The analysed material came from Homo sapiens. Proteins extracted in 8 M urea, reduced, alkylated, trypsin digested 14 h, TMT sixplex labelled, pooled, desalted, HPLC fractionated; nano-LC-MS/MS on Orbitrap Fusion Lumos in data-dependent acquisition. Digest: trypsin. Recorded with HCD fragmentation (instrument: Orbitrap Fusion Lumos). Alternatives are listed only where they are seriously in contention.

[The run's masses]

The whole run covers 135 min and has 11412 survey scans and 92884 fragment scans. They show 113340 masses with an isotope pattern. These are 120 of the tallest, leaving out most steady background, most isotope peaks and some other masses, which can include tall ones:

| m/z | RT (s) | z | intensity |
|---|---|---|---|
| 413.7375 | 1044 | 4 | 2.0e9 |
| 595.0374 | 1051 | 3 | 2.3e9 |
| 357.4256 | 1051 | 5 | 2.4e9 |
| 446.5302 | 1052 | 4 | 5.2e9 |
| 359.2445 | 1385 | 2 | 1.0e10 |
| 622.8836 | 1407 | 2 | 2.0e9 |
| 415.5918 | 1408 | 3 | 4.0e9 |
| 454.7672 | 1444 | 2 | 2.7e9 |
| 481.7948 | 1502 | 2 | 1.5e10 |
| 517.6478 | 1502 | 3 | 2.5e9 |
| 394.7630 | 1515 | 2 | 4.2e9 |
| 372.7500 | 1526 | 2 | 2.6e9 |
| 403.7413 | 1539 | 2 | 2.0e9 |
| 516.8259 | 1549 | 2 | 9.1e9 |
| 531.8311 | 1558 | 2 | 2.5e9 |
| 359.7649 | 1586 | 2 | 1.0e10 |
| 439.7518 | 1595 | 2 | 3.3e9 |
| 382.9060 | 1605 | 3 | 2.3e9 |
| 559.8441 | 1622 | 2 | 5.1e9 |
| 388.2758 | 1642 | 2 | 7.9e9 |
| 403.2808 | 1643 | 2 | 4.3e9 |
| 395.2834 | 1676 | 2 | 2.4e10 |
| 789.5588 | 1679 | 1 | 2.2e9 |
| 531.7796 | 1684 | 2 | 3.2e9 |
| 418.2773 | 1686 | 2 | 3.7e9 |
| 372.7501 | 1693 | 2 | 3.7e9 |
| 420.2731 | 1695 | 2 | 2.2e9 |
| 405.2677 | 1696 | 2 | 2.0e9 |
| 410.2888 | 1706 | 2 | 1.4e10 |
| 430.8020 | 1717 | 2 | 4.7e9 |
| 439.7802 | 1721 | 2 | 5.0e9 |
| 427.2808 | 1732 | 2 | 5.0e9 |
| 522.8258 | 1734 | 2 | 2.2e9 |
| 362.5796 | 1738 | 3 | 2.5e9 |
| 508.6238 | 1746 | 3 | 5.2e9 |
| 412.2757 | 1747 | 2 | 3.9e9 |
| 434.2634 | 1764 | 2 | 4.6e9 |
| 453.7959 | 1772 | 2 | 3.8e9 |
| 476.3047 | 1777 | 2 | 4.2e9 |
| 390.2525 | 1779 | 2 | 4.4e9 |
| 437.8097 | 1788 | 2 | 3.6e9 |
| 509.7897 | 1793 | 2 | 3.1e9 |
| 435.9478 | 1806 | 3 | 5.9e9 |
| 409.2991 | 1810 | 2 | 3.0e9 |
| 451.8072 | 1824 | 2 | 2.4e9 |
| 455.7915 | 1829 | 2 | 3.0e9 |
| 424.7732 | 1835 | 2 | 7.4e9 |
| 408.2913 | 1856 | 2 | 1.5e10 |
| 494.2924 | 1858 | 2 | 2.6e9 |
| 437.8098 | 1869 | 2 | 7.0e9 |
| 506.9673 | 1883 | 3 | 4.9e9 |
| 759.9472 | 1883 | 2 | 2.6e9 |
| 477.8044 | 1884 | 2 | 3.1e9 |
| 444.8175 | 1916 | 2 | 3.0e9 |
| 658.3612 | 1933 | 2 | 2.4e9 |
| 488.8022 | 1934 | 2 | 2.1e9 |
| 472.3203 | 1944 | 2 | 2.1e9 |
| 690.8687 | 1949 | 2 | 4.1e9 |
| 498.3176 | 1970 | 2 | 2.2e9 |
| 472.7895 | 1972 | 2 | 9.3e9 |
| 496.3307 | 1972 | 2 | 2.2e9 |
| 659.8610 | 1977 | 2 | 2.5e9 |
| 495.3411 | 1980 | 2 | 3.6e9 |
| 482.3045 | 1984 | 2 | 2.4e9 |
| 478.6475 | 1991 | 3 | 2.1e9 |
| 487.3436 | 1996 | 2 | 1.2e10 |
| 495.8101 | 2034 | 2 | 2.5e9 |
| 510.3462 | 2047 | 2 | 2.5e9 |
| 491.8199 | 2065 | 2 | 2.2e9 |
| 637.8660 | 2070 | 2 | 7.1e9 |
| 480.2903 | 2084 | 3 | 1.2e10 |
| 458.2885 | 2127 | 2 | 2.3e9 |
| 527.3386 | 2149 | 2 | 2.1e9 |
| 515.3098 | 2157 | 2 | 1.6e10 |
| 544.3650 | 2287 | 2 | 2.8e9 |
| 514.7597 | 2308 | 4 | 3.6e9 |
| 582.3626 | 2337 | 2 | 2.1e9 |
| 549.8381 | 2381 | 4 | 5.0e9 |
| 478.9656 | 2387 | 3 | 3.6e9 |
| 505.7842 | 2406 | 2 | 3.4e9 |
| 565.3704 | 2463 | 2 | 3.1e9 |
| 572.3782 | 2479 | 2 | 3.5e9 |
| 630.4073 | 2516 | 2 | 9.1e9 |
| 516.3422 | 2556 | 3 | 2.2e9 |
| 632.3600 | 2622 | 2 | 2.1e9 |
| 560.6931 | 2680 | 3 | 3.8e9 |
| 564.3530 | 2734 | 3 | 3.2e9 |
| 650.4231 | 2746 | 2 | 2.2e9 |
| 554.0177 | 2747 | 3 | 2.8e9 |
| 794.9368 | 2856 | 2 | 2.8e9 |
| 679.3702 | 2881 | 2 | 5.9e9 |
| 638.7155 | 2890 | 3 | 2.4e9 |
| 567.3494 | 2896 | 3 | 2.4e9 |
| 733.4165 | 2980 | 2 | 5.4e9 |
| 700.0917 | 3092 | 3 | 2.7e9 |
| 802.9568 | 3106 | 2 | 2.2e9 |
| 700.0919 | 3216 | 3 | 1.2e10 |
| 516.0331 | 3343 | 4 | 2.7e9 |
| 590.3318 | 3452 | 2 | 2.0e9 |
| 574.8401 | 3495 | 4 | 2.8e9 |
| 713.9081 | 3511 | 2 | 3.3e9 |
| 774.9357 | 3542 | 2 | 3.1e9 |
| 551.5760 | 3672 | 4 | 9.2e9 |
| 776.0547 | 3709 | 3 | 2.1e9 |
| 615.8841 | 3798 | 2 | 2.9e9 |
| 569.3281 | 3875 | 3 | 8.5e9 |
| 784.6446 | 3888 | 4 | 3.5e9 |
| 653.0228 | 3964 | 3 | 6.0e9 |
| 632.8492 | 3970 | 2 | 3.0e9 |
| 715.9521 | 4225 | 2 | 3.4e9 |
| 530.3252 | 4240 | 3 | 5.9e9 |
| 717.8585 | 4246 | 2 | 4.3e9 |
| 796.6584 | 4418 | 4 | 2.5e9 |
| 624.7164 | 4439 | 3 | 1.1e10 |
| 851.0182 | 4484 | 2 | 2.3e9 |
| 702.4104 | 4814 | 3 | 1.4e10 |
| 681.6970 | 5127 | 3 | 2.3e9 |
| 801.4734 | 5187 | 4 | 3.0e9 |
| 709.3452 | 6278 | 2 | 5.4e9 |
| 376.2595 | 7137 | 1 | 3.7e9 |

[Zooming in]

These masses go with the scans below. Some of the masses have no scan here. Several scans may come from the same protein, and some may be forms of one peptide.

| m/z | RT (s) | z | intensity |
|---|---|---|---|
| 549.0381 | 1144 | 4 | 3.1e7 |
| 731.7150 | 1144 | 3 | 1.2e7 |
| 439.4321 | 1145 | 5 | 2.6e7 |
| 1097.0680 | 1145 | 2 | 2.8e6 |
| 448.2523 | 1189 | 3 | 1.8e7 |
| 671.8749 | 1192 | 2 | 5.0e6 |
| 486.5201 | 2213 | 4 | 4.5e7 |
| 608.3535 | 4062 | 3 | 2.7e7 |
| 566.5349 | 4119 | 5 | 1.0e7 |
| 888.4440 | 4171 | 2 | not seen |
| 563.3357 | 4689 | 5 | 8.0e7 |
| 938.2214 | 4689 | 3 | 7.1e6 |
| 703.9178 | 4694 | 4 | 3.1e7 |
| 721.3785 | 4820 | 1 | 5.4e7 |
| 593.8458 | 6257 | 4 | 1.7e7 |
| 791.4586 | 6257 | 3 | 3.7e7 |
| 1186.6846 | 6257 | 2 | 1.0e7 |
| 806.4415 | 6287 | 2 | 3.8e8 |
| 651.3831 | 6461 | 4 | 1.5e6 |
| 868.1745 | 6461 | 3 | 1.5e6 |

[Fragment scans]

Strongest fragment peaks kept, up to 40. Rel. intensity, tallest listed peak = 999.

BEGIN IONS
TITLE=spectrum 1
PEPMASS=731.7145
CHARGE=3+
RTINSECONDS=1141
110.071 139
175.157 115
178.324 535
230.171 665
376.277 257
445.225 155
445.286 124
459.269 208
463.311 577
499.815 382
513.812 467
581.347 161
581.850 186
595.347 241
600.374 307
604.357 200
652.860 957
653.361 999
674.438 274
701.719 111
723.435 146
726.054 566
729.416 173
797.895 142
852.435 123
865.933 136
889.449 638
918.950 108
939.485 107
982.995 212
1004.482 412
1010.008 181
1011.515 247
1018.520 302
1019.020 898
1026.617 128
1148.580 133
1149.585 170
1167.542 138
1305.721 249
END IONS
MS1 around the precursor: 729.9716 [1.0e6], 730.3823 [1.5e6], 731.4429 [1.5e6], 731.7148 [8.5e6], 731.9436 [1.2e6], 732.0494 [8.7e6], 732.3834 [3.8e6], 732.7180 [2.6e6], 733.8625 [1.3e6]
Top hit: (tmt)-SSK(tmt)QHYN(deam)C(cam)EHSK(tmt) (very high)
Peak annotations: imm(H) (110.07), cleaved tag (230.17), y1 (376.28), y5^2+ (445.23), b4^2+ (445.29), y2 (463.31), b5^2+ (513.81), b6^2+ (595.35), y3 (600.37), b7^2+ (652.86), b7^2+ isotope (653.36), prec-17^3+ (726.05), y4 (729.42), b10^2+ (865.93), y5 (889.45), y6 (1004.48), b5 (1026.62), y7 (1167.54)

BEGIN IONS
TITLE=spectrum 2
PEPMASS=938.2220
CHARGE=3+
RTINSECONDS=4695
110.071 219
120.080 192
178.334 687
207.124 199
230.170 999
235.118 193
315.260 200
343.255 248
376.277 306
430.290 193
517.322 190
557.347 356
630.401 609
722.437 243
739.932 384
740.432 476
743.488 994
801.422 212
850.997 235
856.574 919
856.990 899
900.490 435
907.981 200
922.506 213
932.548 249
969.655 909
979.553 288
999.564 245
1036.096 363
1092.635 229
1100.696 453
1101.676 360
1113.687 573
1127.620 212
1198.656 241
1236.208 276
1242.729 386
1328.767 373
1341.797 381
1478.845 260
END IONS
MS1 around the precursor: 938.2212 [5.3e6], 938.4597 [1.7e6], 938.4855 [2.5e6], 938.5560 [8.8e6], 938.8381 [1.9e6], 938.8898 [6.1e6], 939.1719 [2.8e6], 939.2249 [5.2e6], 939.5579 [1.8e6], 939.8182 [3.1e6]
Top hit: (tmt)-LSSLIILMPHHVEPLERLEK(tmt) (very high)
Peak annotations: imm(H) (110.07), int PH-28 (207.12), cleaved tag (230.17), int PH (235.12), a1 (315.26), b1 (343.26), y1 (376.28), b2 (430.29), b3 (517.32), y7^2+ (557.35), b4 (630.40), y10^2+ (739.93), y10^2+ isotope (740.43), b5 (743.49), b6 (856.57), y12^2+ (856.99), y13^2+ (922.51), prec-17^3+ (932.55), b7 (969.66), b8 (1100.70), y7 (1113.69), y8 (1242.73), y9 (1341.80), y10 (1478.85)

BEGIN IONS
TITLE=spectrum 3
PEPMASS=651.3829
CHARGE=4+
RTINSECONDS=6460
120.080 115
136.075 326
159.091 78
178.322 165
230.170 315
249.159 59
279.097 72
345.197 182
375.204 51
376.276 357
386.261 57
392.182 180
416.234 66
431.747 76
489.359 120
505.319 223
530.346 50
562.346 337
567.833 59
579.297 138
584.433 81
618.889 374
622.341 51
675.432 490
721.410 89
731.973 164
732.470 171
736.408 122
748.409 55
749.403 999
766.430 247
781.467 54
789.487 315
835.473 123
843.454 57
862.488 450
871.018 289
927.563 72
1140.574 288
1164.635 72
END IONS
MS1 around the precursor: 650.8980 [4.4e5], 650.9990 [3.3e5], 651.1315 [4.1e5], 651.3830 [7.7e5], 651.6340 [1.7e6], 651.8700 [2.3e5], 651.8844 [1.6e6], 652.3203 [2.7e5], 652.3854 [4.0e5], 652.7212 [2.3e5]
Top hit: (tmt)-N(deam)AYAVLYDIILK(tmt)NFEK(tmt) (very high)
Peak annotations: imm(F) (120.08), imm(Y) (136.08), cleaved tag (230.17), int YD (279.10), b1 (345.20), y4-17^2+ (375.20), y1 (376.28), int LYD (392.18), b2 (416.23), y2 (505.32), y5^2+ (562.35), b3 (579.30), int ILK(tmt) (584.43), y6^2+ (618.89), y7^2+ (675.43), a5 (721.41), y8^2+ (731.97), y8^2+ isotope (732.47), b5 (749.40), y4 (766.43), y9^2+ (789.49), b6 (862.49), y10^2+ (871.02), y11^2+ (927.56), b8 (1140.57)

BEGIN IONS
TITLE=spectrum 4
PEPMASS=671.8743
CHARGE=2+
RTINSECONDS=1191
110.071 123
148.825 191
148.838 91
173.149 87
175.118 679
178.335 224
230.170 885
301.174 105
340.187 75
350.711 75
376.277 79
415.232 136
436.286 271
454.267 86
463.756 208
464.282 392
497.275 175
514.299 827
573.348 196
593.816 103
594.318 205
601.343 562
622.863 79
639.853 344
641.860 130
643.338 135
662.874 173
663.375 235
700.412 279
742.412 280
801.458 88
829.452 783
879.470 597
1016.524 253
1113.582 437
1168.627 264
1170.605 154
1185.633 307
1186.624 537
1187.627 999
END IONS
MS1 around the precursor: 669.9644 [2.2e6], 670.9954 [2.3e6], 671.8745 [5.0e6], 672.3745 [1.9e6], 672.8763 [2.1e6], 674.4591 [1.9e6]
Top hit: (tmt)-PHHVEPLER (very high)
Peak annotations: imm(H) (110.07), y1 (175.12), cleaved tag (230.17), int EPL (340.19), b4^2+ (350.71), b5^2+ (415.23), a2 (436.29), b6^2+ (463.76), b2 (464.28), y4-17 (497.28), y4 (514.30), a3 (573.35), b3 (601.34), y5 (643.34), prec-18^2+ (662.87), prec-18^2+ isotope (663.38), b4 (700.41), y6 (742.41), a5 (801.46), b5 (829.45), y7 (879.47), y8 (1016.52), b8 (1168.63)

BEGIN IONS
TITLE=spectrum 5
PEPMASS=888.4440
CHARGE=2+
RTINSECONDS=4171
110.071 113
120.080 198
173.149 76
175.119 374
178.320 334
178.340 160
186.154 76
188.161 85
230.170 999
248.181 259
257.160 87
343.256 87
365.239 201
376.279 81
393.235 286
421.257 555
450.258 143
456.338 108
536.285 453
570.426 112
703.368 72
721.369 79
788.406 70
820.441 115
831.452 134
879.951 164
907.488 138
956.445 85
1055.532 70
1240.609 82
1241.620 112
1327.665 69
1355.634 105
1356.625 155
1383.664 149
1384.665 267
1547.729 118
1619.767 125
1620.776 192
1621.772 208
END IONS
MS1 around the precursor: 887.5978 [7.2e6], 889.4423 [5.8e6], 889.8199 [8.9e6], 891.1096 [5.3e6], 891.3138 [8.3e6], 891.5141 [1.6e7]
Top hit: (tmt)-YGPSSVSFADDFVR (very high)
Peak annotations: imm(F) (120.08), y1 (175.12), cleaved tag (230.17), y2-17 (257.16), a1 (365.24), b1 (393.24), y3 (421.26), b2 (450.26), y4 (536.29), b5-18 (703.37), b5 (721.37), b6 (820.44), b7 (907.49), y8 (956.45), y9 (1055.53), b10 (1240.61), b10 isotope (1241.62), b11 (1355.63), y13 (1383.66)

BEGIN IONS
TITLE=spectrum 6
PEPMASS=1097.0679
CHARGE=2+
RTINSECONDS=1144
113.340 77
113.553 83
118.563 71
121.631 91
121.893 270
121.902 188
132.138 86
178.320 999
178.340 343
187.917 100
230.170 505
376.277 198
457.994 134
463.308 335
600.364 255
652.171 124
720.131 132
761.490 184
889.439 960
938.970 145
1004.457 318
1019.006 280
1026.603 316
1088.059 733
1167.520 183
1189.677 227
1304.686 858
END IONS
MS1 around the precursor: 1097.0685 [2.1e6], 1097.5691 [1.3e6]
Same neutral mass as scan 1, at another charge and at about the same time. The peaks in common include scan 1's b5, y1, y2, y3, y5 and y7.
Top hit: (tmt)-SSK(tmt)QHYN(deam)C(cam)EHSK(tmt) (very high)
Peak annotations: cleaved tag (230.17), y1 (376.28), y2 (463.31), y3 (600.36), b3 (761.49), y5 (889.44), y11^2+ (938.97), y6 (1004.46), b5 (1026.60), prec-18^2+ (1088.06), y7 (1167.52), b6 (1189.68), b7 (1304.69)

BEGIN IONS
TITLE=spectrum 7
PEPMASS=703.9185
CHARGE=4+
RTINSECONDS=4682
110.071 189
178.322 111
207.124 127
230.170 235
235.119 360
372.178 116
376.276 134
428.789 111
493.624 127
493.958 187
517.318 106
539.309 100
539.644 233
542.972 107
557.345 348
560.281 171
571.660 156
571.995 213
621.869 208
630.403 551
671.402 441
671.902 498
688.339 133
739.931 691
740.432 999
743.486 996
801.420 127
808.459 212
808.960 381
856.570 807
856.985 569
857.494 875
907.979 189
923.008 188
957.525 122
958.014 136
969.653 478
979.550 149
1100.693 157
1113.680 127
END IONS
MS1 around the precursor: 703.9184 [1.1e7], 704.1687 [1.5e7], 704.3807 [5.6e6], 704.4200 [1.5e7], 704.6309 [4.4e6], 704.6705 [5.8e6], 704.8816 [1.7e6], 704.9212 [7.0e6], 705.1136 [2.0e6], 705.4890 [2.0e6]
The same neutral mass as scan 2, in a different charge state and at about the same time. Recurring here: scan 2's b6, b7, b8, y1, y7, y7^2+, y10^2+ and y12^2+.
Top hit: (tmt)-LSSLIILMPHHVEPLERLEK(tmt) (very high)
Peak annotations: imm(H) (110.07), int PH-28 (207.12), cleaved tag (230.17), int PH (235.12), int PHH (372.18), y1 (376.28), y10^3+ (493.62), y10^3+ isotope (493.96), b3 (517.32), y11^3+ (539.31), y7^2+ (557.35), y12^3+ (571.66), y12^3+ isotope (572.00), y8^2+ (621.87), b4 (630.40), y9^2+ (671.40), y9^2+ isotope (671.90), y10^2+ (739.93), y10^2+ isotope (740.43), b5 (743.49), y11^2+ (808.46), y11^2+ isotope (808.96), b6 (856.57), y12^2+ (856.99), b7 (969.65), b8 (1100.69), y7 (1113.68)

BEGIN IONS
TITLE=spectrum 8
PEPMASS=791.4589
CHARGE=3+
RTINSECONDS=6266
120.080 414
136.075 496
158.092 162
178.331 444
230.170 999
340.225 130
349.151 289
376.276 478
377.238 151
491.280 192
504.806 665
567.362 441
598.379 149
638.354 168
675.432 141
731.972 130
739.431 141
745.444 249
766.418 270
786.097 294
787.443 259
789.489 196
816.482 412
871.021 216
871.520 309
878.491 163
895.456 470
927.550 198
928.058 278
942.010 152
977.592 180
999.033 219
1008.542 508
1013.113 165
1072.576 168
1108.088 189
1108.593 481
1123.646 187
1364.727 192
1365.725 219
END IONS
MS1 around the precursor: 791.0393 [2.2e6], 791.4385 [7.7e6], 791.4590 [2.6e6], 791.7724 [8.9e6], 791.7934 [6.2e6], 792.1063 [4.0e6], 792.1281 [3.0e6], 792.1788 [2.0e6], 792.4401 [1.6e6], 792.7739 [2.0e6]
Against scan 3, this peptide measures about 230.15 Da lighter. The peaks in common include that scan's y1, y7^2+, y8^2+, y9^2+, y10^2+ and y11^2+. Shifted by that mass: scan 3's b3 to 349.15.
Top hit: NAYAVLYDIILK(tmt)NFEK(tmt) (very high)
Peak annotations: imm(F) (120.08), imm(Y) (136.08), a2 (158.09), cleaved tag (230.17), b3 (349.15), y1 (376.28), y7^2+ (675.43), y8^2+ (731.97), y9^2+ (789.49), y10^2+ (871.02), y10^2+ isotope (871.52), y11^2+ (927.55), y11^2+ isotope (928.06)

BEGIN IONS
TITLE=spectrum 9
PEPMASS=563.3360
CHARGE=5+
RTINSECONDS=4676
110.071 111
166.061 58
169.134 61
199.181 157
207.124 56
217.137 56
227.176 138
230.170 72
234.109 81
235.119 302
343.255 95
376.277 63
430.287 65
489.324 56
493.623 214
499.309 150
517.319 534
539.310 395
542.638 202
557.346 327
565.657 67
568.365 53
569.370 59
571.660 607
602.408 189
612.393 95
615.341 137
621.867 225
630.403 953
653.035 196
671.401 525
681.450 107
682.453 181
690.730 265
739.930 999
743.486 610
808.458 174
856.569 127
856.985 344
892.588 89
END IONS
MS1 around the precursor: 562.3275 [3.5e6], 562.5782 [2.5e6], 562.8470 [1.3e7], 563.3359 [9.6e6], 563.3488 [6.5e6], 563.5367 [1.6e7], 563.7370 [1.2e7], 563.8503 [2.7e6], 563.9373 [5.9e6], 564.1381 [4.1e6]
Same neutral mass as scan 2, in a different charge state and at about the same time. Shared peaks include scan 2's b3, b4, b5, b6, y1, y7^2+, y10^2+ and y12^2+.
Top hit: (tmt)-LSSLIILMPHHVEPLERLEK(tmt) (very high)
Peak annotations: imm(H) (110.07), int LI-28 (199.18), int PH-28 (207.12), int LI (227.18), cleaved tag (230.17), int PH (235.12), b1 (343.26), y1 (376.28), b2 (430.29), a3 (489.32), y10^3+ (493.62), b3-18 (499.31), b3 (517.32), y11^3+ (539.31), y7^2+ (557.35), y12^3+ (571.66), a4 (602.41), b4-18 (612.39), y13^3+ (615.34), y8^2+ (621.87), b4 (630.40), y14^3+ (653.04), y9^2+ (671.40), y15^3+ (690.73), y10^2+ (739.93), b5 (743.49), y11^2+ (808.46), b6 (856.57), y12^2+ (856.99)

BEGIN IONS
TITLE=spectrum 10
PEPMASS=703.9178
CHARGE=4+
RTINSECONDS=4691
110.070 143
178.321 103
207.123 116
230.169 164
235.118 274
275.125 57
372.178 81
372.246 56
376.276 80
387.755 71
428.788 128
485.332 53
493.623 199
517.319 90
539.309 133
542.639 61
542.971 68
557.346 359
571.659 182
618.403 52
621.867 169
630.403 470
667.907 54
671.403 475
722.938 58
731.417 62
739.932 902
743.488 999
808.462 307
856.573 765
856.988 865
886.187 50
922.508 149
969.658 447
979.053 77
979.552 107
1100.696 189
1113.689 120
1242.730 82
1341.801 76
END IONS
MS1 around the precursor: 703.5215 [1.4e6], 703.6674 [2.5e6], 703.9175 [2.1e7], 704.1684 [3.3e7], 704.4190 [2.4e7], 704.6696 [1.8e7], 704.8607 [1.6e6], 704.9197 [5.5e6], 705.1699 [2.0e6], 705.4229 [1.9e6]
Same neutral mass as scan 9, at another charge and at about the same time. Recurring here: scan 9's y8^2+, y9^2+, y10^2+, y10^3+, y11^2+, y11^3+, y12^2+ and y12^3+.
Top hit: (tmt)-LSSLIILMPHHVEPLERLEK(tmt) (very high)
Peak annotations: imm(H) (110.07), int PH-28 (207.12), cleaved tag (230.17), int PH (235.12), int HH (275.13), int PHH (372.18), y1 (376.28), y4^2+ (387.76), y10^3+ (493.62), b3 (517.32), y11^3+ (539.31), y7^2+ (557.35), y12^3+ (571.66), y3 (618.40), y8^2+ (621.87), b4 (630.40), b10^2+ (667.91), y9^2+ (671.40), y10-17^2+ (731.42), y10^2+ (739.93), b5 (743.49), y11^2+ (808.46), b6 (856.57), y12^2+ (856.99), y13^2+ (922.51), b7 (969.66), y14^2+ (979.05), y14^2+ isotope (979.55), b8 (1100.70), y7 (1113.69), y8 (1242.73), y9 (1341.80)

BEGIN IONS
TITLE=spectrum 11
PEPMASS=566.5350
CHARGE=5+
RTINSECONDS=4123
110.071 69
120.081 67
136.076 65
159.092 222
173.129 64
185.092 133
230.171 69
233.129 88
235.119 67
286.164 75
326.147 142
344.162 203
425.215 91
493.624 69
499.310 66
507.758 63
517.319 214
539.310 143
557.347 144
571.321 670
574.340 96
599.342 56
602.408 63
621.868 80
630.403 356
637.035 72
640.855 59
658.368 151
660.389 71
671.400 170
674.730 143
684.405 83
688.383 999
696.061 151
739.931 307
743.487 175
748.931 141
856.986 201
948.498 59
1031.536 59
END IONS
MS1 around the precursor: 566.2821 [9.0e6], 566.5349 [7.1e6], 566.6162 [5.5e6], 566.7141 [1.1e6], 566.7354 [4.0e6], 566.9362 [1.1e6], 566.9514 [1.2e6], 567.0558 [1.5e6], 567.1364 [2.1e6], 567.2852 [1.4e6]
Compared with scan 7, the neutral mass is about 15.99 Da heavier. Shared peaks include scan 7's b5, y7^2+, y8^2+, y9^2+, y10^2+, y10^3+, y11^3+ and y12^2+.
Top hit: (tmt)-LSSLIILM(ox)PHHVEPLERLEK(tmt) (very high)
Peak annotations: imm(H) (110.07), cleaved tag (230.17), y10^3+ (493.62), b3-18 (499.31), b3 (517.32), y11^3+ (539.31), y7^2+ (557.35), a4 (602.41), y8^2+ (621.87), b4 (630.40), y14^3+ (658.37), y9^2+ (671.40), y15^3+ (696.06), y10^2+ (739.93), b5 (743.49), y12^2+ (856.99)

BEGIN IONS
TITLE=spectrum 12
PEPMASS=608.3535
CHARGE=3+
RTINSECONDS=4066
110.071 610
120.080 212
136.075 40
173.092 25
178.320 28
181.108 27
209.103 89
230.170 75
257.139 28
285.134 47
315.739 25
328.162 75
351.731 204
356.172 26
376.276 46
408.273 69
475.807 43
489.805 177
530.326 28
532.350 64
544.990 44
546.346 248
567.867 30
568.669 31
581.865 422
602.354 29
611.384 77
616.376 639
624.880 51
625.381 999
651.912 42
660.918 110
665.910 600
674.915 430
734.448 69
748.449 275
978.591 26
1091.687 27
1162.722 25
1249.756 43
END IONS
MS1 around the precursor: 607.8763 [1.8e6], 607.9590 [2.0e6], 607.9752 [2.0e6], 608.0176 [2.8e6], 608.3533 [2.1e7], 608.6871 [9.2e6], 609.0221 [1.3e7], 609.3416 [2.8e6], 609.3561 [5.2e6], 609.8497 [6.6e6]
Top hit: (tmt)-K(tmt)DLYLASVFHAT (very high)
Peak annotations: imm(H) (110.07), imm(F) (120.08), imm(Y) (136.08), y2-18 (173.09), int HA-28 (181.11), int HA (209.10), cleaved tag (230.17), int FH-28 (257.14), int FH (285.13), y3 (328.16), b2^2+ (351.73), int FHA (356.17), b3^2+ (408.27), b4^2+ (489.81), b5^2+ (546.35), b6^2+ (581.87), prec-18^3+ (602.35), b7-18^2+ (616.38), b7^2+ (625.38), b8-18^2+ (665.91), b8^2+ (674.92), b9^2+ (748.45), b5 (1091.69), b6 (1162.72), b7 (1249.76)

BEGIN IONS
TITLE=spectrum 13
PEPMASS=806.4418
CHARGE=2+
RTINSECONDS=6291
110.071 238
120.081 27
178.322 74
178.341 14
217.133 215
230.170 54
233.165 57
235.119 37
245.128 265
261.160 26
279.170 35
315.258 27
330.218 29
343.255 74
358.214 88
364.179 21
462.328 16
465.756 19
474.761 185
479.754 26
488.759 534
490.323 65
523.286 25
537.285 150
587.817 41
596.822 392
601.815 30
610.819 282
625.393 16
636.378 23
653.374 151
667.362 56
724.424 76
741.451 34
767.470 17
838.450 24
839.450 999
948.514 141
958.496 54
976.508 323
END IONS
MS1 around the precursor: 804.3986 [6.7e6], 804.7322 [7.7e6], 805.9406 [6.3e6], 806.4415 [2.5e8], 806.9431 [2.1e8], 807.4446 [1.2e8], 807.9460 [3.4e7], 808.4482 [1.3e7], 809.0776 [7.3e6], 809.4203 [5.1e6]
Top hit: (tmt)-LFYADHPFIFL (very high)
Peak annotations: imm(H) (110.07), imm(F) (120.08), int PF-28 (217.13), cleaved tag (230.17), int HP (235.12), int PF (245.13), y2-18 (261.16), y2 (279.17), a1 (315.26), b1 (343.26), int PFI (358.21), a2 (462.33), b6-18^2+ (479.75), b6^2+ (488.76), b2 (490.32), b7^2+ (537.29), b8-18^2+ (601.82), b8^2+ (610.82), a3 (625.39), y5 (636.38), b9^2+ (667.36), b4 (724.42), b5 (839.45), a6 (948.51), b6-18 (958.50), b6 (976.51)

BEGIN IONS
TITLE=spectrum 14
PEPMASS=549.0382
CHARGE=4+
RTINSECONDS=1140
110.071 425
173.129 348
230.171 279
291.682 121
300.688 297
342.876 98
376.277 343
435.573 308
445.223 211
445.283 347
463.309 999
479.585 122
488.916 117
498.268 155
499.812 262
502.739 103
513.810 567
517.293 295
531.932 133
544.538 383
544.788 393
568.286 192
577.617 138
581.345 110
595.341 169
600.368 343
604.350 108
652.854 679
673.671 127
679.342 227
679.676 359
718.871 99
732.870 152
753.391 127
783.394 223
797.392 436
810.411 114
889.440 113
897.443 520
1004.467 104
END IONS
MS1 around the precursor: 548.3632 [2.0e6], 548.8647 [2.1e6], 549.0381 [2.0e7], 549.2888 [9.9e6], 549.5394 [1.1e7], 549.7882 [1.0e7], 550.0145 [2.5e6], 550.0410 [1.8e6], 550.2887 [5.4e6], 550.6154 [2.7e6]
The same neutral mass as scan 1, at another charge and at about the same time. Shared peaks include scan 1's b6^2+, b7^2+, y1, y2, y3, y5, y5^2+ and y6.
Top hit: (tmt)-SSK(tmt)QHYN(deam)C(cam)EHSK(tmt) (very high)
Peak annotations: imm(H) (110.07), cleaved tag (230.17), y3-18^2+ (291.68), y3^2+ (300.69), b5^3+ (342.88), y1 (376.28), b7^3+ (435.57), y5^2+ (445.22), b4^2+ (445.28), y2 (463.31), b8^3+ (488.92), y6^2+ (502.74), b5^2+ (513.81), b9^3+ (531.93), prec-18^4+ (544.54), prec-17^4+ (544.79), b10^3+ (577.62), b6^2+ (595.34), y3 (600.37), b7^2+ (652.85), b8^2+ (732.87), b9^2+ (797.39), y5 (889.44), y6 (1004.47)

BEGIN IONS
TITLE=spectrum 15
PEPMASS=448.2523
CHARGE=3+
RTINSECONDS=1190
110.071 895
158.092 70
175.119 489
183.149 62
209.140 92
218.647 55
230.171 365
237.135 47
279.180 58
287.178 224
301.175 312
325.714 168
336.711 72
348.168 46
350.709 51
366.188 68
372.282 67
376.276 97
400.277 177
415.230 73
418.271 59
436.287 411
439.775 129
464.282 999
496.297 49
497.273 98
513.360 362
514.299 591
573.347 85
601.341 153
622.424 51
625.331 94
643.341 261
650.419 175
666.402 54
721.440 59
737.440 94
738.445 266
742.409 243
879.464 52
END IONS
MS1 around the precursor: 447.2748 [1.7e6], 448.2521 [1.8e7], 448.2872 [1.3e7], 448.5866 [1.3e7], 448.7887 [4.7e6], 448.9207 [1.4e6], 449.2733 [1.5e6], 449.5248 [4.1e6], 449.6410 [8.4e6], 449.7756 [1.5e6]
The same neutral mass as scan 4, at another charge and at about the same time. Shared peaks include that scan's b3, b4^2+, b5^2+, y1, y4, y5, y6 and y7.
Top hit: (tmt)-PHHVEPLER (very high)
Peak annotations: imm(H) (110.07), y1-17 (158.09), y1 (175.12), int HV-28 (209.14), cleaved tag (230.17), int HV (237.14), b3^2+ (301.18), b4^2+ (350.71), b5^2+ (415.23), a2 (436.29), b2 (464.28), y4-17 (497.27), y4 (514.30), a3 (573.35), b3 (601.34), y5-18 (625.33), y5 (643.34), y6 (742.41), y7 (879.46)

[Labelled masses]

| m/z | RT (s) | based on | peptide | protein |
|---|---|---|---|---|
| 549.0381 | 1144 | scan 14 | (tmt)-SSK(tmt)QHYN(deam)C(cam)EHSK(tmt) | SERPINH1 |
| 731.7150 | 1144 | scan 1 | (tmt)-SSK(tmt)QHYN(deam)C(cam)EHSK(tmt) | SERPINH1 |
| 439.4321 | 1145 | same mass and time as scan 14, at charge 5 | (tmt)-SSK(tmt)QHYN(deam)C(cam)EHSK(tmt) | SERPINH1 |
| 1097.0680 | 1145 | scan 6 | (tmt)-SSK(tmt)QHYN(deam)C(cam)EHSK(tmt) | SERPINH1 |
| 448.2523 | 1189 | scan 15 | (tmt)-PHHVEPLER | SERPINH1 |
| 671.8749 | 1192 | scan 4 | (tmt)-PHHVEPLER | SERPINH1 |
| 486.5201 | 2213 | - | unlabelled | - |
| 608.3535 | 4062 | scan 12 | (tmt)-K(tmt)DLYLASVFHAT | SERPINH1 |
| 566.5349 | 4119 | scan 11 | (tmt)-LSSLIILM(ox)PHHVEPLERLEK(tmt) | SERPINH1 |
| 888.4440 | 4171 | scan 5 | (tmt)-YGPSSVSFADDFVR | SERPINH1 |
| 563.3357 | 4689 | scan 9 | (tmt)-LSSLIILMPHHVEPLERLEK(tmt) | SERPINH1 |
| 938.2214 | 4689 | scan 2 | (tmt)-LSSLIILMPHHVEPLERLEK(tmt) | SERPINH1 |
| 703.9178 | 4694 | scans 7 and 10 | (tmt)-LSSLIILMPHHVEPLERLEK(tmt) | SERPINH1 |
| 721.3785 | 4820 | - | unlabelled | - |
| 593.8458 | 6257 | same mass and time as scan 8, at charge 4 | NAYAVLYDIILK(tmt)NFEK(tmt) | PSME1 |
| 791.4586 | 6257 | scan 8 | NAYAVLYDIILK(tmt)NFEK(tmt) | PSME1 |
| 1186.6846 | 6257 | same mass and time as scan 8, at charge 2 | NAYAVLYDIILK(tmt)NFEK(tmt) | PSME1 |
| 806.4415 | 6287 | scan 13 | (tmt)-LFYADHPFIFL | SERPINH1 |
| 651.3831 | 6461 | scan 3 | (tmt)-N(deam)AYAVLYDIILK(tmt)NFEK(tmt) | PSME1 |
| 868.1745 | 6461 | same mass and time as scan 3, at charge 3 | (tmt)-N(deam)AYAVLYDIILK(tmt)NFEK(tmt) | PSME1 |

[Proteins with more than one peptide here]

- Scans 1, 2, 4, 5, 6, 7, 9, 10, 11, 12, 13, 14 and 15: 6 peptides of Serpin H1 (SERPINH1, P50454). These scans cover residues 135-160, 264-283, 344-355 and 381-391 of its 418 residues.